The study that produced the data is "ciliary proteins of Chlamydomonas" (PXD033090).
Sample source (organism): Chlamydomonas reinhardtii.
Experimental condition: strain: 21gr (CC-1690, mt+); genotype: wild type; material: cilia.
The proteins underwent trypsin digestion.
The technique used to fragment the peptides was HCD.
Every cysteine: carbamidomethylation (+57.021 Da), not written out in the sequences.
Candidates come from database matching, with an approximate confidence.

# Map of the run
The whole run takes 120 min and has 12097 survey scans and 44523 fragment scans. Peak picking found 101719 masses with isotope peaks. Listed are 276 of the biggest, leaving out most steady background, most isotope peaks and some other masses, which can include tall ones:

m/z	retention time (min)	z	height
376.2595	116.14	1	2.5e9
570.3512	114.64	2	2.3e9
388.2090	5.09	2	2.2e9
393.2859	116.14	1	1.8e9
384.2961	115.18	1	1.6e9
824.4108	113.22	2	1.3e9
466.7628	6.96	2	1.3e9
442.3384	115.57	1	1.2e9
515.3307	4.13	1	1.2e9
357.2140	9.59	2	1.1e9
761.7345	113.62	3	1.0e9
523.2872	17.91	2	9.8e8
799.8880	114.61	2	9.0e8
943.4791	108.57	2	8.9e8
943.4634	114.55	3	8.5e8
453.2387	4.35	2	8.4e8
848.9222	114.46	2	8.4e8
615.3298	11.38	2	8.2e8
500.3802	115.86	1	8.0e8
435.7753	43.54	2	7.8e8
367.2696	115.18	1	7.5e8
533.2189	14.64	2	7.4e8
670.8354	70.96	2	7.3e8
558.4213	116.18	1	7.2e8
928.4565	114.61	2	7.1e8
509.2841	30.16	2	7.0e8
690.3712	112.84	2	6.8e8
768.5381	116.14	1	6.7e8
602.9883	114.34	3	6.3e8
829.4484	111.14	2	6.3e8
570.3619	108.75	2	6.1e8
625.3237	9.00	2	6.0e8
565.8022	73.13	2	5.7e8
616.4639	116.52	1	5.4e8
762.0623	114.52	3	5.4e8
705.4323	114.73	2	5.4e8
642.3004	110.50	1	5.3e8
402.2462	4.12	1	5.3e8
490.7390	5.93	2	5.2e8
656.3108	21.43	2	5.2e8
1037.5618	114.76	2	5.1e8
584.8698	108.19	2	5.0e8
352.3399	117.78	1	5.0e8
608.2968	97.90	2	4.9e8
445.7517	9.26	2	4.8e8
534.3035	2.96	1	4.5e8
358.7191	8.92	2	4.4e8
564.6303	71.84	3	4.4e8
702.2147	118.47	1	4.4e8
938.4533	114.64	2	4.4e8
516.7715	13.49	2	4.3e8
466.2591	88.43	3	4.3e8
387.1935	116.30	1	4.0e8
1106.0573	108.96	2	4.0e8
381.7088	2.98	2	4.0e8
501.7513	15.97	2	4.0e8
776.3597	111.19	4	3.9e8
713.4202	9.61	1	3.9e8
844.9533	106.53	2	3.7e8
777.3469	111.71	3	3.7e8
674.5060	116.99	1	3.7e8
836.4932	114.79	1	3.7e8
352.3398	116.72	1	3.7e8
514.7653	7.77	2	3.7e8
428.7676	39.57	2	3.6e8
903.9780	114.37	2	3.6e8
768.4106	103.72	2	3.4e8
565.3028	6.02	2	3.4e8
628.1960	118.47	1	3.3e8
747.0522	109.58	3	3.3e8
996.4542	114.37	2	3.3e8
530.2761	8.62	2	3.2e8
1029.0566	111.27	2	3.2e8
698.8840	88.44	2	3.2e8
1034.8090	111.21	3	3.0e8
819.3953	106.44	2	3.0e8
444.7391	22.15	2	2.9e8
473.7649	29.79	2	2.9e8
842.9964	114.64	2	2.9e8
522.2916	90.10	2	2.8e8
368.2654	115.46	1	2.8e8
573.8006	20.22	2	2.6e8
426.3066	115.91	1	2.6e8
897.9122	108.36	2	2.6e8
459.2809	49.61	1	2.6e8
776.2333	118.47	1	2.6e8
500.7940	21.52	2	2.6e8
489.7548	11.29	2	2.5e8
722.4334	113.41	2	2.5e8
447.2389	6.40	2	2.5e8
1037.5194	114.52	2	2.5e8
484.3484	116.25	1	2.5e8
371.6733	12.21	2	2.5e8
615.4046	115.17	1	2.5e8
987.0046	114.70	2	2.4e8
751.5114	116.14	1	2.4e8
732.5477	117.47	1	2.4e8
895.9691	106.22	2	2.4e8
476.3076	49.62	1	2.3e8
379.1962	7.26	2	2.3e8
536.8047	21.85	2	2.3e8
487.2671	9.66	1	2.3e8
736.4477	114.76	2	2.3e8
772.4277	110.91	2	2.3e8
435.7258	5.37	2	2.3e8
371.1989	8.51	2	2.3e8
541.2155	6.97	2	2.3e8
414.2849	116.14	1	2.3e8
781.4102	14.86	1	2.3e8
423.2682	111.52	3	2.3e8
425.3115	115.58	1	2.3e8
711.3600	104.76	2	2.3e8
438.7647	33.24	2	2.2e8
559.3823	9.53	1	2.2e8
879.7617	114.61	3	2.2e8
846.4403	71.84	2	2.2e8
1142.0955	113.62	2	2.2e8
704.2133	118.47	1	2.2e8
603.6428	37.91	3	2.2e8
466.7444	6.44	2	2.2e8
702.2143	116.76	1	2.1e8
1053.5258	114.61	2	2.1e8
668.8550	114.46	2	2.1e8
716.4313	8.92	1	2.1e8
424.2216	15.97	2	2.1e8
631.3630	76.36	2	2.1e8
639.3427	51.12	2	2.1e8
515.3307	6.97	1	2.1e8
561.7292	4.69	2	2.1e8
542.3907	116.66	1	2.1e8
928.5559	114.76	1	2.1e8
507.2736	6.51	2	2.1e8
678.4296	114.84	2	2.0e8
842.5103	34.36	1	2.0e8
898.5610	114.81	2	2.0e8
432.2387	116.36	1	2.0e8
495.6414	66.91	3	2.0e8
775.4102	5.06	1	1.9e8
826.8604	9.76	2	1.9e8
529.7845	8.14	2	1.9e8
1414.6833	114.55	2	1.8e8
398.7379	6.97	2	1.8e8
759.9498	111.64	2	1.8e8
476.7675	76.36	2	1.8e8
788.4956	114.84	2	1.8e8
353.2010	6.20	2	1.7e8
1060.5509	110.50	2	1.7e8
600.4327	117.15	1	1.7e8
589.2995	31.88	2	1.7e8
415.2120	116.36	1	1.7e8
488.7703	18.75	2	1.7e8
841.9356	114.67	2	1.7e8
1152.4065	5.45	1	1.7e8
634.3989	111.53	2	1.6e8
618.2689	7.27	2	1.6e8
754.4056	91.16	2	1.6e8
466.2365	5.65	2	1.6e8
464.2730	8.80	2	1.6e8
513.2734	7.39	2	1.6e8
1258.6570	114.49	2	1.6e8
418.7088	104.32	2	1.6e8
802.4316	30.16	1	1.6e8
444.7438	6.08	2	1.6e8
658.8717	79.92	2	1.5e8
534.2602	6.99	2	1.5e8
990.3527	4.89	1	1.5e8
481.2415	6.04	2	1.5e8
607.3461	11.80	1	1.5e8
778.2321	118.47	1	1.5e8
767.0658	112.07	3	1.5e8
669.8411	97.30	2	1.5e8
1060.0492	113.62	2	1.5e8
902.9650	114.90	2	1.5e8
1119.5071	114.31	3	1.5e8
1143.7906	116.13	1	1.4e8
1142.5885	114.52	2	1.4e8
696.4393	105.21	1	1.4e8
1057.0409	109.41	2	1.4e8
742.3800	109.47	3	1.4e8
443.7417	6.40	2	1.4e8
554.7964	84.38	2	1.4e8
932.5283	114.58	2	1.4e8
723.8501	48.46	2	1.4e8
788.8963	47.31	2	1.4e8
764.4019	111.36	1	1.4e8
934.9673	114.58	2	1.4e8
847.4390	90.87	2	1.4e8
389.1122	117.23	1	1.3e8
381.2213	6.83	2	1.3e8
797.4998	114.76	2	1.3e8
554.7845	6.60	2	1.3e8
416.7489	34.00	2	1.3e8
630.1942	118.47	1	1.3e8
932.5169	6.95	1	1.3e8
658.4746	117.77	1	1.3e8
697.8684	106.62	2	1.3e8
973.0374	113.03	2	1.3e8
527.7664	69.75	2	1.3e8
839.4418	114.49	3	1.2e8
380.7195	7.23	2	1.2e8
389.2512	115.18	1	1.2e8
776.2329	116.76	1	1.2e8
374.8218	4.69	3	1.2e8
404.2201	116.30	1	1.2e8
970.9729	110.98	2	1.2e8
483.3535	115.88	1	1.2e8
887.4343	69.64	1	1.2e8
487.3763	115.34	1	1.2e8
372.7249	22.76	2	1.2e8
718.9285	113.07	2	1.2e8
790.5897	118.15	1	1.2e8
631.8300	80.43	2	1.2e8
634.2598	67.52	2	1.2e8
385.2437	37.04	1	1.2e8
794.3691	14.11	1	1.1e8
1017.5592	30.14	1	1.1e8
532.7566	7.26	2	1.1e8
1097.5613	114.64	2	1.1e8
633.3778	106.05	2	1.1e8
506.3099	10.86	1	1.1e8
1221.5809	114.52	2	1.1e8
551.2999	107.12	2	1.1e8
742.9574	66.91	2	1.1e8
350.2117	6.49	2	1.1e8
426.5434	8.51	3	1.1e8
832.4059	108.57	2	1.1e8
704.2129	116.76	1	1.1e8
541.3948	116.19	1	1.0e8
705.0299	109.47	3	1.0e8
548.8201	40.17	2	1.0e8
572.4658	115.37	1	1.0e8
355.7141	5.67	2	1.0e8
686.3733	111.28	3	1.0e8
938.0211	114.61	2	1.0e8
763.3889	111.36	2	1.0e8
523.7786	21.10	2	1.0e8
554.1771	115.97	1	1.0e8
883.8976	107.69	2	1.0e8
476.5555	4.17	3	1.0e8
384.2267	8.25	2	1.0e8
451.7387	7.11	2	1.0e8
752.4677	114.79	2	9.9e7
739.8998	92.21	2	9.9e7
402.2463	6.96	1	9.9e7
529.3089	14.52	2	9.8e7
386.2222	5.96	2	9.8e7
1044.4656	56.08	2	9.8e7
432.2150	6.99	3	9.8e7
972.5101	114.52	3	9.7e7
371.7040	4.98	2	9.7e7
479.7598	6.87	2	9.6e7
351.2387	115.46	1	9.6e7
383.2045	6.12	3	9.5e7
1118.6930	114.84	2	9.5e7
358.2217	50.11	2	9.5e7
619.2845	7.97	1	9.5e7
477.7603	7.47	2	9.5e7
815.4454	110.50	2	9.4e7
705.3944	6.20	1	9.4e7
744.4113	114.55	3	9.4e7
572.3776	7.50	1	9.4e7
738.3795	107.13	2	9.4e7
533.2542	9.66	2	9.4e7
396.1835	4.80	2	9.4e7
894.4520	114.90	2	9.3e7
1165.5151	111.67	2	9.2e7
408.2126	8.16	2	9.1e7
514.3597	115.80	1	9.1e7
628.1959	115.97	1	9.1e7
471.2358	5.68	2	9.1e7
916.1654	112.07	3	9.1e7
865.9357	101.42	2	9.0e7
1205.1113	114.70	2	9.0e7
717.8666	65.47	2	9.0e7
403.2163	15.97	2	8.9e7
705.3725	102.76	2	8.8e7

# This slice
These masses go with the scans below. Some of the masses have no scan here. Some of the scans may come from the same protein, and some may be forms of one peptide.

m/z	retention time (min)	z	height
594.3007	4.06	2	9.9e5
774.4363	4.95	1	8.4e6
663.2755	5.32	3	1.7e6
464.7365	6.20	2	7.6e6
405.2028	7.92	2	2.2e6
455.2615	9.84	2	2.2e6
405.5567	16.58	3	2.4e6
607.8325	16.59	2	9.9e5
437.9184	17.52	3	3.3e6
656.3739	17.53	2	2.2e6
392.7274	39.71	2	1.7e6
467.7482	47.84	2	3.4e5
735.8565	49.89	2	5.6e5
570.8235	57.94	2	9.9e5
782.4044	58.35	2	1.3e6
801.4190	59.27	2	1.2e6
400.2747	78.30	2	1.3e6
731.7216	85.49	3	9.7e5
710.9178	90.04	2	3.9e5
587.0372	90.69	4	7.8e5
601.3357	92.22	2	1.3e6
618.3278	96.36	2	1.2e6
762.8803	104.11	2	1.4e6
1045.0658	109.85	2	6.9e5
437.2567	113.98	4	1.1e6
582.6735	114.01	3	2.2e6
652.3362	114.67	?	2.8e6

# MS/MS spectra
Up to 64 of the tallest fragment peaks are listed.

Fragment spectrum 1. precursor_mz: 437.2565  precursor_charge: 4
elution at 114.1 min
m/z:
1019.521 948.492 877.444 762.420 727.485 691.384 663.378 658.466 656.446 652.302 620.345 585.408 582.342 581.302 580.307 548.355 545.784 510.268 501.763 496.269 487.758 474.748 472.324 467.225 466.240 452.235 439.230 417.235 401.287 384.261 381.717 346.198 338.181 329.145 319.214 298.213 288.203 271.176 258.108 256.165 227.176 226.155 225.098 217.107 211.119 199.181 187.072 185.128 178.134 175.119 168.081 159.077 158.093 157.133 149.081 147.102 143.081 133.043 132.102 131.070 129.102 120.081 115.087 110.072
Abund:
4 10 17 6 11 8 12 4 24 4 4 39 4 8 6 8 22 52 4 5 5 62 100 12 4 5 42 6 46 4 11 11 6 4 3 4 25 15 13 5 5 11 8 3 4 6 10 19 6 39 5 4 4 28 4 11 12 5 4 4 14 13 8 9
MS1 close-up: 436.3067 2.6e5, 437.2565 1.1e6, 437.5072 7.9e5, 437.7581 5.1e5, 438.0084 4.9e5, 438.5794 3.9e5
Putative peptide: KPHGSLAADAAAAIALLR - 99%
Annotated peaks: [(110.07, "imm(H)"), (115.09, "AA-CO internal"), (143.08, "AA internal"), (157.13, "LA-CO internal"), (158.09, "y1-NH3"), (159.08, "AD-CO internal"), (175.12, "y1"), (185.13, "LA internal"), (187.07, "AD internal"), (199.18, "LL-CO internal"), (226.16, "b2"), (227.18, "LL internal"), (256.17, "LAA internal"), (258.11, "AAD internal"), (271.18, "y2-NH3"), (288.20, "y2"), (298.21, "IAL internal"), (329.15, "AADA internal"), (346.20, "b7²⁺"), (381.72, "b8²⁺"), (384.26, "y3-NH3"), (401.29, "y3"), (439.23, "b9²⁺"), (466.24, "b10-NH3²⁺"), (472.32, "y4"), (474.75, "b10²⁺"), (510.27, "b11²⁺"), (545.78, "b12²⁺"), (581.30, "b13²⁺"), (585.41, "y5"), (620.35, "b6"), (656.45, "y6"), (691.38, "b7"), (727.49, "y7"), (762.42, "b8"), (877.44, "b9"), (948.49, "b10"), (1019.52, "b11")]

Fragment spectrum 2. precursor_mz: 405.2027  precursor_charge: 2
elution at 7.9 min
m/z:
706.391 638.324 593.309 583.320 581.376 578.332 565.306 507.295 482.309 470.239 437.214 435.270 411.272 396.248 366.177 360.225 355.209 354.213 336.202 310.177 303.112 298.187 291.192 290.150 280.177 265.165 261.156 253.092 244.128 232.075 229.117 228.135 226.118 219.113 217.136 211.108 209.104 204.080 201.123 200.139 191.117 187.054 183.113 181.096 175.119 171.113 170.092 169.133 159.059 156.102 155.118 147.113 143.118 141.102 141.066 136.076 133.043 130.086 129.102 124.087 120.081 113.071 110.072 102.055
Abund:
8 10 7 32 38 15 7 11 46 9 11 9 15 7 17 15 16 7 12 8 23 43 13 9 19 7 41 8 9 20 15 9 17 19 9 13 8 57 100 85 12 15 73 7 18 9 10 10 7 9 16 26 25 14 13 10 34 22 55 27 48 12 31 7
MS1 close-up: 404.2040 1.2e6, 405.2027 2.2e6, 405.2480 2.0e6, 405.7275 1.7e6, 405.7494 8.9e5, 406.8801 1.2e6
Putative peptide: CAAFVNK - 99%
Annotated peaks: [(120.08, "imm(F)"), (129.10, "y1-H2O"), (130.09, "y1-NH3"), (133.04, "a1"), (147.11, "y1"), (204.08, "a2"), (232.08, "b2"), (244.13, "y2-NH3"), (261.16, "y2"), (290.15, "AAF internal"), (303.11, "b3"), (360.23, "y3"), (507.30, "y4"), (578.33, "y5")]

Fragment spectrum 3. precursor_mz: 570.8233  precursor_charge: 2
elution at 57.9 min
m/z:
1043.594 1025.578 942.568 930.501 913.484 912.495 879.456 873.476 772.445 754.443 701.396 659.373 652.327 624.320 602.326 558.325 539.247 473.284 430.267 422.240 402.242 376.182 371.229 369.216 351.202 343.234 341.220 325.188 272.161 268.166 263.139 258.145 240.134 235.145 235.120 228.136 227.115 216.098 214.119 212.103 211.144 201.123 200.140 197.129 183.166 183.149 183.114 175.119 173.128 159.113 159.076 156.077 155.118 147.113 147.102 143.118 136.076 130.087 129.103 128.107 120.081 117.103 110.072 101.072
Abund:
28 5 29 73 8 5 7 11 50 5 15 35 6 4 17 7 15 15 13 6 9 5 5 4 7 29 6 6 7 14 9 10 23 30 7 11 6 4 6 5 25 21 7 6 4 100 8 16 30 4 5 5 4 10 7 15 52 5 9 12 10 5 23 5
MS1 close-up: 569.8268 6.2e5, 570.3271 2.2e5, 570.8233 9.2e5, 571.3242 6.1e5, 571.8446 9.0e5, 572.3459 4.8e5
Putative peptide: PLGTAVEALNR - 99%
Annotated peaks: [(159.08, "GT internal"), (175.12, "y1"), (183.15, "a2"), (200.14, "LN-CO internal"), (211.14, "b2"), (228.14, "LN internal"), (268.17, "b3"), (272.16, "LGT internal"), (341.22, "a4"), (351.20, "y6²⁺"), (369.22, "b4"), (402.24, "y3"), (422.24, "b5-H2O"), (473.28, "y4"), (602.33, "y5"), (701.40, "y6"), (873.48, "y8"), (912.50, "y9-H2O"), (913.48, "y9-NH3"), (930.50, "y9"), (1025.58, "y10-H2O"), (1043.59, "y10")]

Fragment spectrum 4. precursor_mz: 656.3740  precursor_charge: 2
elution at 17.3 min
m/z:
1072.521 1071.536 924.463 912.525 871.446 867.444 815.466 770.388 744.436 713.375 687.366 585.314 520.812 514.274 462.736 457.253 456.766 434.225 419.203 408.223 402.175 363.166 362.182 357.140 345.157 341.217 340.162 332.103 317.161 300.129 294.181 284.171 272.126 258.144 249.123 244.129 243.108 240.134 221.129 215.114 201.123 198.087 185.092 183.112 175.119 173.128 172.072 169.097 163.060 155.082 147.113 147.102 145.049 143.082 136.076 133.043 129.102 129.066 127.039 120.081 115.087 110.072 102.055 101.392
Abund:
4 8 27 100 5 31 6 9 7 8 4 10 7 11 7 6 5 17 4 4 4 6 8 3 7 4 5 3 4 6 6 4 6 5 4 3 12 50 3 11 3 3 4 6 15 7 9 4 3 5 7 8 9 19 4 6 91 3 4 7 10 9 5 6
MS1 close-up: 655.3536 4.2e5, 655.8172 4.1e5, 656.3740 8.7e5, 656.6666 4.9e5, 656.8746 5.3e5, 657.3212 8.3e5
Putative peptide: AAEKPASAAGAVLR - 90%
Annotated peaks: [(102.06, "imm(E)"), (115.09, "a2"), (143.08, "b2"), (175.12, "y1"), (244.13, "a3"), (272.13, "b3"), (341.22, "GAVL internal"), (456.77, "y10²⁺"), (520.81, "y11²⁺"), (744.44, "y8"), (815.47, "y9"), (912.53, "y10")]
Likely also present: GGGAFGPGGAAGPGQR/2 at m/z 657.32, with b3 172.07, b4 243.11, y4 457.25, y5 514.27, y6 585.31, y9 770.39, y10 867.44, y11 924.46, y12 1071.54

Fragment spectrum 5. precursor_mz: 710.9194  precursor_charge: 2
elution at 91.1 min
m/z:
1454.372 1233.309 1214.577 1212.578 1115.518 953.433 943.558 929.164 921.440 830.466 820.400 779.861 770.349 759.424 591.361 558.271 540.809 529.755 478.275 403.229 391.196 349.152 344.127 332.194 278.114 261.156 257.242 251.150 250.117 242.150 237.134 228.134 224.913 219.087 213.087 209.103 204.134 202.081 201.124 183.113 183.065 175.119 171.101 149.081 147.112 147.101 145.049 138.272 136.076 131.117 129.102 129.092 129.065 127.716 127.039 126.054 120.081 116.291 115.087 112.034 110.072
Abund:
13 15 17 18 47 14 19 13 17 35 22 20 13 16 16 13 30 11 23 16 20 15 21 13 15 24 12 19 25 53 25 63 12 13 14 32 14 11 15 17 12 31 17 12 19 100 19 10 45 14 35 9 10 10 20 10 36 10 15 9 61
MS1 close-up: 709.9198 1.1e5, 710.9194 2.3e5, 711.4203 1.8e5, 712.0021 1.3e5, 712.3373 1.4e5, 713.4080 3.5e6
Putative peptide: LQVHLATLAAAAGGK - 99%
Annotated peaks: [(110.07, "imm(H)"), (129.10, "y1-H2O"), (147.11, "y1"), (204.13, "y2"), (242.15, "b2"), (261.16, "y3"), (332.19, "y4"), (403.23, "y5"), (478.28, "b4"), (540.81, "y12²⁺"), (591.36, "b5"), (759.42, "y9"), (830.47, "y10"), (943.56, "y11")]
Likely also present: INYANPDMVGHTGDMAATVR/3 at m/z 711.67, with y1 175.12, b2 228.13, b3 391.20, y8 820.40, y9 921.44, y11 1115.52

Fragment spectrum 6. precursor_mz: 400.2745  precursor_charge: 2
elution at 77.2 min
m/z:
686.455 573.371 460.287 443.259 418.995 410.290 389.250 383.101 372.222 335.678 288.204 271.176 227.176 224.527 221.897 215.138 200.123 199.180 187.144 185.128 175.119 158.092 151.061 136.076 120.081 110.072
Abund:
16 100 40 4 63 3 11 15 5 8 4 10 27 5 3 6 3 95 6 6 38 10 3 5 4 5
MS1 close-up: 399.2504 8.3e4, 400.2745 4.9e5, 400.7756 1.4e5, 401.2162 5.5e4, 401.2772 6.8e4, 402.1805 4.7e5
Putative peptide: LLLATLR - 99%
Annotated peaks: [(158.09, "y1-NH3"), (175.12, "y1"), (185.13, "LA internal"), (187.14, "TL-CO internal"), (199.18, "a2"), (215.14, "TL internal"), (227.18, "b2"), (271.18, "y2-NH3"), (288.20, "y2"), (372.22, "y3-NH3"), (389.25, "y3"), (443.26, "y4-NH3"), (460.29, "y4"), (573.37, "y5"), (686.46, "y6")]

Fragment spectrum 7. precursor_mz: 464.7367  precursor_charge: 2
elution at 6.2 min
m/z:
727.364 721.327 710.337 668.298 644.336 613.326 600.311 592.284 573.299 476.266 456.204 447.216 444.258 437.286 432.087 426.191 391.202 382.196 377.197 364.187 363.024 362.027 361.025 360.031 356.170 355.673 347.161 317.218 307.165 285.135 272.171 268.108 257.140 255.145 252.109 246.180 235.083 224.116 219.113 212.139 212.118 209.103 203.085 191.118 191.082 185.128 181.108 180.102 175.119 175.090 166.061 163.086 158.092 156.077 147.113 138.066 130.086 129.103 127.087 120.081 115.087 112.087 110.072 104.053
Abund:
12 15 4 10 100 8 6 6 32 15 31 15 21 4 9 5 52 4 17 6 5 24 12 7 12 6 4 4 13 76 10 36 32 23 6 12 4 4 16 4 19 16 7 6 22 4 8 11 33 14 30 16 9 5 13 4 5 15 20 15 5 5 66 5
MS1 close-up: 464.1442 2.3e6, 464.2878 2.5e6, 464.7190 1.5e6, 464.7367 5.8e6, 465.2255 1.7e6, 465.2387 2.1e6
Putative peptide: FHAEATPR - 99%
Annotated peaks: [(110.07, "imm(H)"), (112.09, "imm(R-NH3)"), (120.08, "imm(F)"), (158.09, "y1-NH3"), (175.12, "y1"), (181.11, "HA-CO internal"), (209.10, "HA internal"), (255.15, "y2-NH3"), (257.14, "a2"), (272.17, "y2"), (285.14, "b2"), (356.17, "b3"), (382.20, "y7-H2O²⁺"), (391.20, "y7²⁺"), (444.26, "y4"), (573.30, "y5"), (644.34, "y6")]

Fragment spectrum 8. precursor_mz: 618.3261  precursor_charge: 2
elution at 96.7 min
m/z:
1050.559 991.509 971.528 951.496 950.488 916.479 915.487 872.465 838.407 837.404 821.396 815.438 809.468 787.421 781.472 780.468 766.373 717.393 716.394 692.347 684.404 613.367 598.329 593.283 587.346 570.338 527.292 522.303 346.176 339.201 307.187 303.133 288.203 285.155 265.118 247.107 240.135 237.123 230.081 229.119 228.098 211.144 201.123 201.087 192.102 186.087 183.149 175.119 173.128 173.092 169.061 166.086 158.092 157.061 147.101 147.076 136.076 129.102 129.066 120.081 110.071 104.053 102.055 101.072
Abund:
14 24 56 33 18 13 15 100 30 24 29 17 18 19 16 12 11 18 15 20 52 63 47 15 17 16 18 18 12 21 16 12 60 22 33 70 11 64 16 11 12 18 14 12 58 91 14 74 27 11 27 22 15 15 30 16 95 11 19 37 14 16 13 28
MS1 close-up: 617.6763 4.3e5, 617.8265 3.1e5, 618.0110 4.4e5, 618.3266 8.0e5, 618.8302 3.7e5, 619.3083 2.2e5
Putative peptide: YTVGMAPVELR - 99%
Annotated peaks: [(102.06, "imm(E)"), (104.05, "imm(M)"), (136.08, "imm(Y)"), (158.09, "y1-NH3"), (173.13, "TV-CO internal"), (175.12, "y1"), (201.12, "TV internal"), (229.12, "VE internal"), (237.12, "a2"), (247.11, "b2-H2O"), (265.12, "b2"), (288.20, "y2"), (307.19, "y5²⁺"), (346.18, "b3-H2O"), (613.37, "y5"), (684.40, "y6"), (815.44, "y7"), (872.47, "y8"), (971.53, "y9")]
Likely also present: GQVLAEDLSFR/2 at m/z 617.83, with b2 186.09, b3 285.16, y4 522.30, y6 766.37, y7 837.40, y8 950.49

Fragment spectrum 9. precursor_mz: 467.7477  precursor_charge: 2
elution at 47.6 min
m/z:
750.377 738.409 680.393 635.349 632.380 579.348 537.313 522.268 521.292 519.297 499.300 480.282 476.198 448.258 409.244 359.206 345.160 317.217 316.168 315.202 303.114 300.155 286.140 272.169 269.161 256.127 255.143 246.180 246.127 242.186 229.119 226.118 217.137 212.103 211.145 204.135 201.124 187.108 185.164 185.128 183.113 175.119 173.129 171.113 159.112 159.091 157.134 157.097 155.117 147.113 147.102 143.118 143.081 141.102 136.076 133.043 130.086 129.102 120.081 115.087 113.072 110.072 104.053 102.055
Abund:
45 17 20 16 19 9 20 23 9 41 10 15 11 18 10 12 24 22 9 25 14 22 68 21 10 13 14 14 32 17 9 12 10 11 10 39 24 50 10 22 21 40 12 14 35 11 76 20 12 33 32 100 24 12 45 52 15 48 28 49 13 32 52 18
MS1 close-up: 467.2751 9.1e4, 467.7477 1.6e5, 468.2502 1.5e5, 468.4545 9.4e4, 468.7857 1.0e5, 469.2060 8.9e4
Putative peptide: AACLAMLGK - 99%
Annotated peaks: [(104.05, "imm(M)"), (115.09, "a2"), (129.10, "y1-H2O"), (130.09, "y1-NH3"), (133.04, "imm(C(cam))"), (143.08, "b2"), (147.11, "y1"), (187.11, "y2-NH3"), (204.14, "y2"), (303.11, "b3"), (316.17, "LAM internal"), (317.22, "y3"), (345.16, "ACL internal"), (448.26, "y4"), (476.20, "CLAM internal"), (519.30, "y5"), (632.38, "y6")]
Likely also present: VGVTVAYVK/2 at m/z 468.28, with b2 157.10, y2 246.18, y3 409.24, y4 480.28, y5 579.35, y6 680.39

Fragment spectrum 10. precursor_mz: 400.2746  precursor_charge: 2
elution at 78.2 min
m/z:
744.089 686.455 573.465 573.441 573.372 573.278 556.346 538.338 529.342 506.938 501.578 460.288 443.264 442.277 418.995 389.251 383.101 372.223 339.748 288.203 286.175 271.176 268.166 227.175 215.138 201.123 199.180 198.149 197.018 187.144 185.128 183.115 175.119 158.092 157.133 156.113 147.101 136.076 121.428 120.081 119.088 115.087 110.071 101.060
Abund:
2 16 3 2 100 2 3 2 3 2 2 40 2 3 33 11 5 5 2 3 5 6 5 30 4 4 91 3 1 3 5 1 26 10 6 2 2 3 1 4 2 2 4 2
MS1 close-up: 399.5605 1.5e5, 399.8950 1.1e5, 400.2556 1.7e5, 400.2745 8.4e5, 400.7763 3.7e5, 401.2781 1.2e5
The same precursor as scan 6. The peaks in common include that scan's b2, y1, y2, y3, y4, y5 and y6.
Putative peptide: LLLATLR - 99%
Annotated peaks: [(157.13, "LA-CO internal"), (158.09, "y1-NH3"), (175.12, "y1"), (185.13, "LA internal"), (187.14, "TL-CO internal"), (199.18, "a2"), (215.14, "TL internal"), (227.18, "b2"), (268.17, "LAT-H2O internal"), (271.18, "y2-NH3"), (286.18, "LAT internal"), (288.20, "y2"), (372.22, "y3-NH3"), (389.25, "y3"), (442.28, "y4-H2O"), (443.26, "y4-NH3"), (460.29, "y4"), (556.35, "y5-NH3"), (573.37, "y5"), (686.46, "y6")]

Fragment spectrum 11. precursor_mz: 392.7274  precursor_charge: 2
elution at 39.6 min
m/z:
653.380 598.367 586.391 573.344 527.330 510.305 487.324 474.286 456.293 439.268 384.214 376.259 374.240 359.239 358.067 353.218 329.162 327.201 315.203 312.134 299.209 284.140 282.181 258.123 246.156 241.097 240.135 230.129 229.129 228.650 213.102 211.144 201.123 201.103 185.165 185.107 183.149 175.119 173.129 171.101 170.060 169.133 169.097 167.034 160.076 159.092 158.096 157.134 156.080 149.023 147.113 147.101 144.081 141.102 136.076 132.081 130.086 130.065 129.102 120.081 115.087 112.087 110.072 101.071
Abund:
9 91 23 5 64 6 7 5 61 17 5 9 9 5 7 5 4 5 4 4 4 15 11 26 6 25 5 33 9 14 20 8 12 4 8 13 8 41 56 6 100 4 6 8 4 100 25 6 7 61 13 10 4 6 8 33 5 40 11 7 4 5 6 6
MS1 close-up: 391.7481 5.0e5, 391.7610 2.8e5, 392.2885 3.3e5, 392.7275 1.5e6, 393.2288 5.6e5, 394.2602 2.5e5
Putative peptide: WAAPLAR - 99%
Annotated peaks: [(112.09, "imm(R-NH3)"), (141.10, "AP-CO internal"), (159.09, "imm(W)"), (169.10, "AP internal"), (175.12, "y1"), (183.15, "PL-CO internal"), (211.14, "PL internal"), (228.65, "y4²⁺"), (229.13, "y2-NH3"), (230.13, "a2"), (240.14, "AAP internal"), (246.16, "y2"), (258.12, "b2"), (282.18, "APL internal"), (329.16, "b3"), (353.22, "AAPL internal"), (359.24, "y3"), (384.21, "precursor-NH3²⁺"), (439.27, "y4-NH3"), (456.29, "y4"), (510.31, "y5-NH3"), (527.33, "y5"), (598.37, "y6")]

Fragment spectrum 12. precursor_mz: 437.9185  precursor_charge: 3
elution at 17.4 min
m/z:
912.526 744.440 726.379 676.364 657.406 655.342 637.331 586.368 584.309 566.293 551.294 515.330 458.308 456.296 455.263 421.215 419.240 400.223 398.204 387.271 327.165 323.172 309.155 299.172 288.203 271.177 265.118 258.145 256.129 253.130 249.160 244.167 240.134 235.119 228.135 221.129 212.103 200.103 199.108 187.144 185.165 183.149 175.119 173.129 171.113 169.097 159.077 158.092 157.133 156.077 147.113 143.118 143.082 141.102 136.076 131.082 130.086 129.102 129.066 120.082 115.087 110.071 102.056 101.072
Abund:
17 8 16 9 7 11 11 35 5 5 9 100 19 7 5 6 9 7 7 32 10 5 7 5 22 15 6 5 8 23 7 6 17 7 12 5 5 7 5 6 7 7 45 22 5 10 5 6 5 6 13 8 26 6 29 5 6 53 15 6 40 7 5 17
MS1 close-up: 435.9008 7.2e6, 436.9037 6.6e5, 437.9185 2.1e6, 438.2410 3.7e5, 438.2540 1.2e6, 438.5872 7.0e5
Same neutral mass as scan 4, in a different charge state and at about the same time. Recurring here: that scan's b2, y1, y8 and y10.
Putative peptide: AAEKPASAAGAVLR - 99%
Annotated peaks: [(101.07, "AG-CO internal"), (102.06, "imm(E)"), (115.09, "a2"), (129.07, "AG internal"), (131.08, "AS-CO internal"), (141.10, "PA-CO internal"), (143.08, "b2"), (143.12, "AV-CO internal"), (158.09, "y1-NH3"), (159.08, "AS internal"), (169.10, "PA internal"), (171.11, "AV internal"), (175.12, "y1"), (200.10, "AAG internal"), (228.14, "GAV internal"), (240.13, "b5-H2O²⁺"), (256.13, "PAS internal"), (258.15, "EK internal"), (271.18, "y2-NH3"), (288.20, "y2"), (299.17, "AGAV internal"), (327.17, "PASA internal"), (387.27, "y3"), (398.20, "PASAA internal"), (400.22, "b4"), (458.31, "y4"), (515.33, "y5"), (586.37, "y6"), (637.33, "b7-H2O"), (655.34, "b7"), (657.41, "y7"), (726.38, "b8"), (744.44, "y8"), (912.53, "y10")]

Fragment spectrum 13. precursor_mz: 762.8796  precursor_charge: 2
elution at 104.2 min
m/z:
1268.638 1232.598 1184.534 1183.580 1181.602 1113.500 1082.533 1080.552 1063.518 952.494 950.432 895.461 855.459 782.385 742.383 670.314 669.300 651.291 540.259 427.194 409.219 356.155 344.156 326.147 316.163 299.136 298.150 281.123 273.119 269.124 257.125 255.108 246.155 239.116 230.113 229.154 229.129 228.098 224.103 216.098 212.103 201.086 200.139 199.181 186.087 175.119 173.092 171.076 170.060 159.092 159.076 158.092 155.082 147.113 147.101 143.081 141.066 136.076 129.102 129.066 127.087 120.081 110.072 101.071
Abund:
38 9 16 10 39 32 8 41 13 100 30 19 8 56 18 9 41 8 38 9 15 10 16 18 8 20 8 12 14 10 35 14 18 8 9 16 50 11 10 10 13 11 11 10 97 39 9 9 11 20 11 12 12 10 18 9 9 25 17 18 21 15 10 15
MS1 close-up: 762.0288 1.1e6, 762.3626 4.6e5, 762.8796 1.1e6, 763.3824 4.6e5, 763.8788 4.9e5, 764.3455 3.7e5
Putative peptide: AGGASTQGLLEMYAR - 99%
Annotated peaks: [(101.07, "a2"), (129.07, "b2"), (136.08, "imm(Y)"), (141.07, "AS-H2O internal"), (158.09, "a3"), (159.08, "AS internal"), (175.12, "y1"), (186.09, "b3"), (212.10, "TQ-H2O internal"), (216.10, "GAS internal"), (229.13, "y2-NH3"), (230.11, "TQ internal"), (239.12, "b4-H2O"), (246.16, "y2"), (257.13, "b4"), (273.12, "GGAS internal"), (316.16, "a5"), (326.15, "b5-H2O"), (344.16, "b5"), (409.22, "y3"), (427.19, "b6-H2O"), (540.26, "y4"), (651.29, "y5-H2O"), (669.30, "y5"), (782.39, "y6"), (895.46, "y7"), (952.49, "y8"), (1063.52, "y9-NH3"), (1080.55, "y9"), (1181.60, "y10"), (1268.64, "y11")]

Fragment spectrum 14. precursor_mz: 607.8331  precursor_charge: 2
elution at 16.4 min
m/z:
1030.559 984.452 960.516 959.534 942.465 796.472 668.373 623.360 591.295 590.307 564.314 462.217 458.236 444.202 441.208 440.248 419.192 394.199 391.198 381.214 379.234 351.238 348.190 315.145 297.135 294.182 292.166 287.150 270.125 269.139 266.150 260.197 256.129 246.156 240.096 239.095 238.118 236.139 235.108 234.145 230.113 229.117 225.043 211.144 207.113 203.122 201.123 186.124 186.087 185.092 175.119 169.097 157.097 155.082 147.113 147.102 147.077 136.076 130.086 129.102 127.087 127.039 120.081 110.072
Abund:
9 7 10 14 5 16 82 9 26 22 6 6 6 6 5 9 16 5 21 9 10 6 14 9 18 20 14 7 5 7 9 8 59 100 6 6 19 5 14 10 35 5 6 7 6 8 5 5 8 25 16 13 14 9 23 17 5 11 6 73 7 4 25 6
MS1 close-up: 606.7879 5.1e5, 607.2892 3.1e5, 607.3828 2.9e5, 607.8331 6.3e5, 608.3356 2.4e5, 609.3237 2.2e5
Putative peptide: SPAYKPLPDAR - 99%
Annotated peaks: [(136.08, "imm(Y)"), (157.10, "a2"), (169.10, "PA internal"), (175.12, "y1"), (185.09, "b2"), (207.11, "AY-CO internal"), (211.14, "PL internal"), (235.11, "AY internal"), (238.12, "b3-H2O"), (246.16, "y2"), (256.13, "b3"), (292.17, "YK internal"), (391.20, "a4"), (419.19, "b4"), (441.21, "y4-NH3"), (458.24, "y4"), (564.31, "y10²⁺"), (668.37, "y6"), (796.47, "y7"), (959.53, "y8"), (1030.56, "y9")]

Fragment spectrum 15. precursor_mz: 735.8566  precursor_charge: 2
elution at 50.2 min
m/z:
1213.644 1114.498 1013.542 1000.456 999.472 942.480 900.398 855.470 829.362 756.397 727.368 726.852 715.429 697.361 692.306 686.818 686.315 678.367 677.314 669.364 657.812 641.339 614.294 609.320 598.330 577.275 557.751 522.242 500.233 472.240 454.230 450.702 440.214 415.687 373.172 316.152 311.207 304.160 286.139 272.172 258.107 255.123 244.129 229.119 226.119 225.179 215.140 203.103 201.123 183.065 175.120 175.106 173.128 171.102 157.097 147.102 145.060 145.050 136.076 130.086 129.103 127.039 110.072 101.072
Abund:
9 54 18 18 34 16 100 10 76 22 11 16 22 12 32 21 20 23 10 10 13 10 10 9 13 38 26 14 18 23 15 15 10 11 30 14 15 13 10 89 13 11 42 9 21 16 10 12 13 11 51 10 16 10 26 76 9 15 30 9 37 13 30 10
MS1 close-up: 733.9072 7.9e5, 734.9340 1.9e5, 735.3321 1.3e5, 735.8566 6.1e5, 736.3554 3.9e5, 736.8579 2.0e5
Putative peptide: VGSLDVAHDCLER - 99%
Annotated peaks: [(110.07, "imm(H)"), (129.10, "a2"), (145.06, "GS internal"), (157.10, "b2"), (173.13, "SL-CO internal"), (175.12, "y1"), (201.12, "SL internal"), (226.12, "b3-H2O"), (229.12, "LD internal"), (244.13, "b3"), (286.14, "DVA internal"), (304.16, "y2"), (316.15, "SLD internal"), (373.17, "GSLD internal"), (450.70, "y7²⁺"), (454.23, "b5-H2O"), (472.24, "b5"), (500.23, "y8²⁺"), (557.75, "y9²⁺"), (577.28, "y4"), (614.29, "y10²⁺"), (657.81, "y11²⁺"), (677.31, "y12-H2O²⁺"), (686.32, "y12²⁺"), (686.82, "y12²⁺ 13C"), (692.31, "y5"), (726.85, "precursor-H2O²⁺"), (829.36, "y6"), (900.40, "y7"), (999.47, "y8"), (1114.50, "y9")]

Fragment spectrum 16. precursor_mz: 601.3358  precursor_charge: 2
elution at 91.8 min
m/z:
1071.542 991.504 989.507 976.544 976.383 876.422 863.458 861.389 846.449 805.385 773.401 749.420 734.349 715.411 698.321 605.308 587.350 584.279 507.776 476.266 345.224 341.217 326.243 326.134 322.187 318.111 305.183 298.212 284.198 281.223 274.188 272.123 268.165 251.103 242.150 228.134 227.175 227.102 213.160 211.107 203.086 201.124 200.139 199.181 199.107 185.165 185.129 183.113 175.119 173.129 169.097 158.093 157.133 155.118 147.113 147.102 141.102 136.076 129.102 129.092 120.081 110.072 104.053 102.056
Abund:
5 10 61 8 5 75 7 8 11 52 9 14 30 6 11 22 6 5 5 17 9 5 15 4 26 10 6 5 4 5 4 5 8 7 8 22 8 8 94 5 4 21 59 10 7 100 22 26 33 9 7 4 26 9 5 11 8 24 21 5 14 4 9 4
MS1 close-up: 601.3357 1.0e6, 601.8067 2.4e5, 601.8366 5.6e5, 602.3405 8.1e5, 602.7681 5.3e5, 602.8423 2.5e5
Putative peptide: VLLAAEEMAVR - 99%
Annotated peaks: [(102.06, "imm(E)"), (104.05, "imm(M)"), (157.13, "LA-CO internal"), (158.09, "y1-NH3"), (175.12, "y1"), (185.13, "LA internal"), (185.17, "a2"), (199.18, "LL-CO internal"), (203.09, "MA internal"), (213.16, "b2"), (227.18, "LL internal"), (272.12, "AAE internal"), (274.19, "y2"), (298.21, "LLA internal"), (326.24, "b3"), (345.22, "y3"), (476.27, "y4"), (605.31, "y5"), (734.35, "y6"), (805.39, "y7"), (876.42, "y8"), (989.51, "y9")]

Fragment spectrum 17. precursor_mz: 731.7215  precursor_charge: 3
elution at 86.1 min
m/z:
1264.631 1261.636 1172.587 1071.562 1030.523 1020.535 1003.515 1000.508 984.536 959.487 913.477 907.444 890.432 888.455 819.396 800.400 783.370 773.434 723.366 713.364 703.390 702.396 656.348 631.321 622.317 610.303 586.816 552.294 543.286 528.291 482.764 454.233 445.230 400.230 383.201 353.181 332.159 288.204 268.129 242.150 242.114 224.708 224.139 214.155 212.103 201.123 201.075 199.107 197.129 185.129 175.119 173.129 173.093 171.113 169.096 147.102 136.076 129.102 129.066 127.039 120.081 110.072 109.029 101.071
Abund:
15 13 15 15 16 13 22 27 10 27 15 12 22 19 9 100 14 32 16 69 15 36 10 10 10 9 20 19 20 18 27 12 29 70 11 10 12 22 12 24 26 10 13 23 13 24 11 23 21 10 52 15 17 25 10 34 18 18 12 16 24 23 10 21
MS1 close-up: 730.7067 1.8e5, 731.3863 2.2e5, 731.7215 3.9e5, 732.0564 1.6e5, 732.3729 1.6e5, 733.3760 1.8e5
Putative peptide: QLQTVHEAITASLSGQQPGAR picked at isotope +1 - 99%
Annotated peaks: [(101.07, "a1"), (110.07, "imm(H)"), (129.07, "GA internal"), (173.09, "TA internal"), (173.13, "TV-CO internal"), (175.12, "y1"), (185.13, "AI internal"), (201.12, "TV internal"), (214.16, "a2"), (224.14, "b2-H2O"), (242.15, "b2"), (353.18, "b3-NH3"), (383.20, "y4-NH3"), (400.23, "y4"), (445.23, "b8-H2O²⁺"), (454.23, "b8²⁺"), (528.29, "y5"), (552.29, "b10-H2O²⁺"), (586.82, "y12²⁺"), (631.32, "b12-H2O²⁺"), (656.35, "y6"), (713.36, "y7"), (783.37, "y8-NH3"), (800.40, "y8"), (819.40, "b7-NH3"), (888.46, "b17-NH3²⁺"), (890.43, "b8-NH3"), (913.48, "y9"), (1000.51, "y10"), (1003.52, "b9-NH3"), (1020.54, "b9"), (1071.56, "y11"), (1172.59, "y12"), (1261.64, "b12-H2O")]

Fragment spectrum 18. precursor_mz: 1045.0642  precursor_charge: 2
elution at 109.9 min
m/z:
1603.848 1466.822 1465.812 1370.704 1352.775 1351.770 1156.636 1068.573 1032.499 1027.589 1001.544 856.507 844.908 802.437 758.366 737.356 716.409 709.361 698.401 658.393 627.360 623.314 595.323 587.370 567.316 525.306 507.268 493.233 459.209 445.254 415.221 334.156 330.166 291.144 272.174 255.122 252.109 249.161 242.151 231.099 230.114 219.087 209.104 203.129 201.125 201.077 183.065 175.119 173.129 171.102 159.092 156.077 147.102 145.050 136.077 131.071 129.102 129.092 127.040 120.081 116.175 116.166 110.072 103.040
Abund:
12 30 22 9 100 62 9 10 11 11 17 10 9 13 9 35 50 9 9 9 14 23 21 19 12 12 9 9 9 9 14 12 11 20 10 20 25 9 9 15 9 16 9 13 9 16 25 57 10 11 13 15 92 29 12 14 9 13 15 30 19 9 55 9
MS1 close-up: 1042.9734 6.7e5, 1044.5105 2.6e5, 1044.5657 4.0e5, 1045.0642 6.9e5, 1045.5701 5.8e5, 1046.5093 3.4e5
Putative peptide: TELAAHNPVEAVALVQ(+0.98)AAQR - 60%; alternatively TELAAHNPVEAVALVQAAQR picked at isotope +1 - 20%
Either deamidation, or the instrument picked a heavier isotope.
Annotated peaks (first sequence): [(110.07, "imm(H)"), (175.12, "y1"), (231.10, "b2"), (242.15, "AVA internal"), (415.22, "b4"), (445.25, "y4"), (567.32, "PVEAVA internal"), (595.32, "a6"), (623.31, "b6"), (737.36, "b7"), (802.44, "y15²⁺"), (1027.59, "y10"), (1156.64, "y11"), (1352.78, "y13"), (1466.82, "y14"), (1603.85, "y15")]

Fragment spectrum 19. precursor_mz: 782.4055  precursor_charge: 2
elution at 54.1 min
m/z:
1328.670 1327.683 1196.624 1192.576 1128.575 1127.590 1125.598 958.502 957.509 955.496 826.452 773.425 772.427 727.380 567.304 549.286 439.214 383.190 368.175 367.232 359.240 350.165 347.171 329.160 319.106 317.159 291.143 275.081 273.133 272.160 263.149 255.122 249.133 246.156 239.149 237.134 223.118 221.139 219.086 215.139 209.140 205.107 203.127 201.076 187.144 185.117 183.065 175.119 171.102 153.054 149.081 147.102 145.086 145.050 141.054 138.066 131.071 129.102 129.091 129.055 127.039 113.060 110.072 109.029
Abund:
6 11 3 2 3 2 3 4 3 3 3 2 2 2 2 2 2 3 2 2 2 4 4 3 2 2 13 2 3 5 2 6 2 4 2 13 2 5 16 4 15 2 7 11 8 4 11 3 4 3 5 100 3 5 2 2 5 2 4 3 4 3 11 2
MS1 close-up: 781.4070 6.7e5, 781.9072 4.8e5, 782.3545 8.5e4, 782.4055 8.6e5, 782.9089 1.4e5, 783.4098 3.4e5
Putative peptide: HVMAGLEVAAANQPR - 99%
Annotated peaks: [(110.07, "imm(H)"), (175.12, "y1"), (209.14, "a2"), (237.13, "b2"), (350.17, "b3-H2O"), (368.18, "b3"), (439.21, "b4"), (727.38, "y7"), (826.45, "y8"), (955.50, "y9"), (1125.60, "y11"), (1196.62, "y12"), (1327.68, "y13")]

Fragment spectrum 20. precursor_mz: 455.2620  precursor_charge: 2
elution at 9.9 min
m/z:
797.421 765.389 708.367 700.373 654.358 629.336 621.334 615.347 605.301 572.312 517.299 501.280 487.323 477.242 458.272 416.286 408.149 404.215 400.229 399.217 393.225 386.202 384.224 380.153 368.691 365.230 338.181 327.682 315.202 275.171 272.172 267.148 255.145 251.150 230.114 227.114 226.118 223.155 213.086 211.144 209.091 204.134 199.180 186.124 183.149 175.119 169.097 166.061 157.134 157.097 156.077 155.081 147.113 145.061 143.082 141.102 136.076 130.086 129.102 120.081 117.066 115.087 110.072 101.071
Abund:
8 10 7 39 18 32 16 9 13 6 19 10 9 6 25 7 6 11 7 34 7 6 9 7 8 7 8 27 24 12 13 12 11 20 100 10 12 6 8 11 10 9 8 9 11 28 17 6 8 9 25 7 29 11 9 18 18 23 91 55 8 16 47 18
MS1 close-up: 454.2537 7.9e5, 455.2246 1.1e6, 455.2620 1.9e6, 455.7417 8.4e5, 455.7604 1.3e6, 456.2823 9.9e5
Putative peptide: AALHLEAGK - 99%
Annotated peaks: [(110.07, "imm(H)"), (115.09, "a2"), (129.10, "y1-H2O"), (130.09, "y1-NH3"), (143.08, "b2"), (147.11, "y1"), (186.12, "y2-H2O"), (204.13, "y2"), (275.17, "y3"), (327.68, "y6²⁺"), (365.23, "a4"), (384.22, "y7²⁺"), (386.20, "y4-H2O"), (393.23, "b4"), (404.22, "y4"), (517.30, "y5"), (654.36, "y6")]

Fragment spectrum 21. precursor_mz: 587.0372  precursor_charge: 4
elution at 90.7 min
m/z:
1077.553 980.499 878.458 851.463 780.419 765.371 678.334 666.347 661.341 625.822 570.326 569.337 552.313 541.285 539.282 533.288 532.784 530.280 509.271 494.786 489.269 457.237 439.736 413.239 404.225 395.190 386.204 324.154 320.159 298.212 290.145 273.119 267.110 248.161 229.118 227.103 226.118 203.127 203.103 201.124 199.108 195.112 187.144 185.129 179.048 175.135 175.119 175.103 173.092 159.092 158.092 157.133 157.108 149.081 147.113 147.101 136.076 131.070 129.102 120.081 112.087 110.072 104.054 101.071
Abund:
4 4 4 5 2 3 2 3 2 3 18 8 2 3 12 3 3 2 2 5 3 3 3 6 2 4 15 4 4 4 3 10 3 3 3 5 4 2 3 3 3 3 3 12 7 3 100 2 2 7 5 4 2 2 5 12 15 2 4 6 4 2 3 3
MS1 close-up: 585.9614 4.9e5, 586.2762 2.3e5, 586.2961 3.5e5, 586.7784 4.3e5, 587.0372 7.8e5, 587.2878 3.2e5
Putative peptide: EHPPEAQAYAWSVLSHHSAAR picked at isotope +1 - 99%
Annotated peaks: [(101.07, "imm(Q)"), (110.07, "imm(H)"), (112.09, "imm(R-NH3)"), (136.08, "imm(Y)"), (157.11, "y1-H2O"), (158.09, "y1-NH3"), (159.09, "imm(W)"), (175.12, "y1"), (195.11, "PP internal"), (199.11, "PE-CO internal"), (201.12, "LS internal"), (227.10, "PE internal"), (267.11, "b2"), (324.15, "PPE internal"), (395.19, "PPEA internal"), (404.23, "y4"), (439.74, "y8²⁺"), (489.27, "y9²⁺"), (532.78, "y10²⁺"), (533.29, "y10²⁺ 13C"), (541.29, "y5"), (625.82, "y11²⁺"), (661.34, "y12²⁺"), (678.33, "y6"), (765.37, "y7"), (878.46, "y8")]

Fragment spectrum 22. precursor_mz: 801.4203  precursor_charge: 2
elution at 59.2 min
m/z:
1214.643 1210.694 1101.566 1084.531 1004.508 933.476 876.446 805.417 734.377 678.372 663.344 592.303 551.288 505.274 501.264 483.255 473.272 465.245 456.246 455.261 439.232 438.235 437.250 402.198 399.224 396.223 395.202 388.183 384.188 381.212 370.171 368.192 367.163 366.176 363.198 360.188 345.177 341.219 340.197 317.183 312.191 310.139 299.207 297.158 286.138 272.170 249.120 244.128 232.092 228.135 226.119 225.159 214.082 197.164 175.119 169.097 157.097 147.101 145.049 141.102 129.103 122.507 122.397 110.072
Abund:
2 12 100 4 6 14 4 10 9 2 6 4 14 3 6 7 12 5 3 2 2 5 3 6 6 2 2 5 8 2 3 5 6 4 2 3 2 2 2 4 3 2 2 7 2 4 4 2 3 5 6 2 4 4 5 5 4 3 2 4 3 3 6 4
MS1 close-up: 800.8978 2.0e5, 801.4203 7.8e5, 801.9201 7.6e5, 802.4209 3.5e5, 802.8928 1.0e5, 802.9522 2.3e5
Putative peptide: GVSSGLPAGAAAASAATSR - 99%
Annotated peaks: [(129.10, "a2"), (141.10, "PA-CO internal"), (157.10, "b2"), (169.10, "PA internal"), (175.12, "y1"), (214.08, "SSG-H2O internal"), (226.12, "b3-H2O"), (232.09, "SSG internal"), (244.13, "b3"), (297.16, "PAGA internal"), (345.18, "SSGL internal"), (360.19, "a5"), (363.20, "y3"), (368.19, "PAGAA internal"), (370.17, "b5-H2O"), (388.18, "b5"), (439.23, "PAGAAA internal"), (473.27, "a6"), (483.26, "b6-H2O"), (501.26, "b6"), (505.27, "y5"), (551.29, "y13²⁺"), (592.30, "y6"), (663.34, "y7"), (734.38, "y8"), (805.42, "y9"), (876.45, "y10"), (933.48, "y11"), (1004.51, "y12"), (1084.53, "y13-NH3"), (1101.57, "y13"), (1214.64, "y14")]

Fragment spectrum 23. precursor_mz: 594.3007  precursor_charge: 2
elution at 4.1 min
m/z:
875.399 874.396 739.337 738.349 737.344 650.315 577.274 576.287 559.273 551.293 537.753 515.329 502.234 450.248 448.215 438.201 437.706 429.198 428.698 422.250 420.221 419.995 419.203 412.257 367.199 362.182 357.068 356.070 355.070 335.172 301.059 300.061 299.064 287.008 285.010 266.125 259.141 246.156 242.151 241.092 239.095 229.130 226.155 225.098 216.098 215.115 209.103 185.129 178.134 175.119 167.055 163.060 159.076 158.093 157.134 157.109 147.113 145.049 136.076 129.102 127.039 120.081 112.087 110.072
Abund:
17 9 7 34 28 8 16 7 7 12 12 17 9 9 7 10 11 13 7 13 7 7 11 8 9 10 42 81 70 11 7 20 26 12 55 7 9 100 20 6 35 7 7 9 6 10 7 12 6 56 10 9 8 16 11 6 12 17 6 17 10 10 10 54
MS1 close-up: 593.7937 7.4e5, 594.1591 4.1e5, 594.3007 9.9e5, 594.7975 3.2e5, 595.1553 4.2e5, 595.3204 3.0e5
Putative peptide: LAGAHSTTSDAR picked at isotope +1 - 90%
Annotated peaks: [(110.07, "imm(H)"), (112.09, "imm(R-NH3)"), (157.11, "y1-H2O"), (157.13, "a2"), (158.09, "y1-NH3"), (175.12, "y1"), (185.13, "b2"), (229.13, "y2-NH3"), (242.15, "b3"), (246.16, "y2"), (266.13, "GAH internal"), (422.25, "a5"), (428.70, "y8-H2O²⁺"), (429.20, "y8-H2O²⁺ 13C"), (437.71, "y8²⁺"), (448.22, "y4"), (450.25, "b5"), (650.32, "y6"), (737.34, "y7"), (738.35, "y7 13C"), (874.40, "y8"), (875.40, "y8 13C")]

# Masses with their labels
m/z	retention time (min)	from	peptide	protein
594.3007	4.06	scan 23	LAGAHSTTSDAR picked at isotope +1	CFAP46
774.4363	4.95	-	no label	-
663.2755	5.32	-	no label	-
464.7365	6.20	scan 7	FHAEATPR	CFAP46
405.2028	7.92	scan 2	CAAFVNK	CFAP46
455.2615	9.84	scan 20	AALHLEAGK	CFAP46
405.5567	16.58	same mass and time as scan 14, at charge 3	SPAYKPLPDAR	CFAP46
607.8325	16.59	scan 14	SPAYKPLPDAR	CFAP46
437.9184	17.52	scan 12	AAEKPASAAGAVLR	CFAP46
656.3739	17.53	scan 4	AAEKPASAAGAVLR	CFAP46
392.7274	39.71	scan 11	WAAPLAR	CFAP46
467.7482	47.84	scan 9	AACLAMLGK	CFAP46
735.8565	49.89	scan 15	VGSLDVAHDCLER	CFAP46
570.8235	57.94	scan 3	PLGTAVEALNR	CFAP46
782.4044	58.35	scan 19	HVMAGLEVAAANQPR	CFAP46
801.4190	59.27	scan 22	GVSSGLPAGAAAASAATSR	CFAP46
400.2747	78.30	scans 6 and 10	LLLATLR	CFAP46
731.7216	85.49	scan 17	QLQTVHEAITASLSGQQPGAR picked at isotope +1	CFAP46
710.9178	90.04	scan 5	LQVHLATLAAAAGGK	CFAP46
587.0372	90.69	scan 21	EHPPEAQAYAWSVLSHHSAAR picked at isotope +1	CFAP46
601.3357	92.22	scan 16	VLLAAEEMAVR	CFAP46
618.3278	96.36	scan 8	YTVGMAPVELR	CFAP46
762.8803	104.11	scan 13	AGGASTQGLLEMYAR	CFAP46
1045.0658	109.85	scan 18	TELAAHNPVEAVALVQ(+0.98)AAQR (uncertain)	CFAP46, if the peptide is right
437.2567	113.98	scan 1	KPHGSLAADAAAAIALLR	CFAP46
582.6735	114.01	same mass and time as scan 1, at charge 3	KPHGSLAADAAAAIALLR	CFAP46
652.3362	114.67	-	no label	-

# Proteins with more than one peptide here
- Scans 1, 2, 3, 4, 5, 6, 7, 8, 9, 10, 11, 12, 13, 14, 15, 16, 17, 19, 20, 21, 22 and 23: 20 peptides of Cilia- and flagella-associated protein 46 (CFAP46, A8ICS9). These scans cover residues 22-42, 58-70, 78-88, 125-139, 258-272, 479-487, 530-536, 787-793, 833-843, 878-892, 898-916, 951-968, 1077-1083, 1114-1124, 1178-1186, 1197-1217, 1800-1811, 1830-1843 and 1923-1941 of its 2784 residues. Scan 18 may belong here too.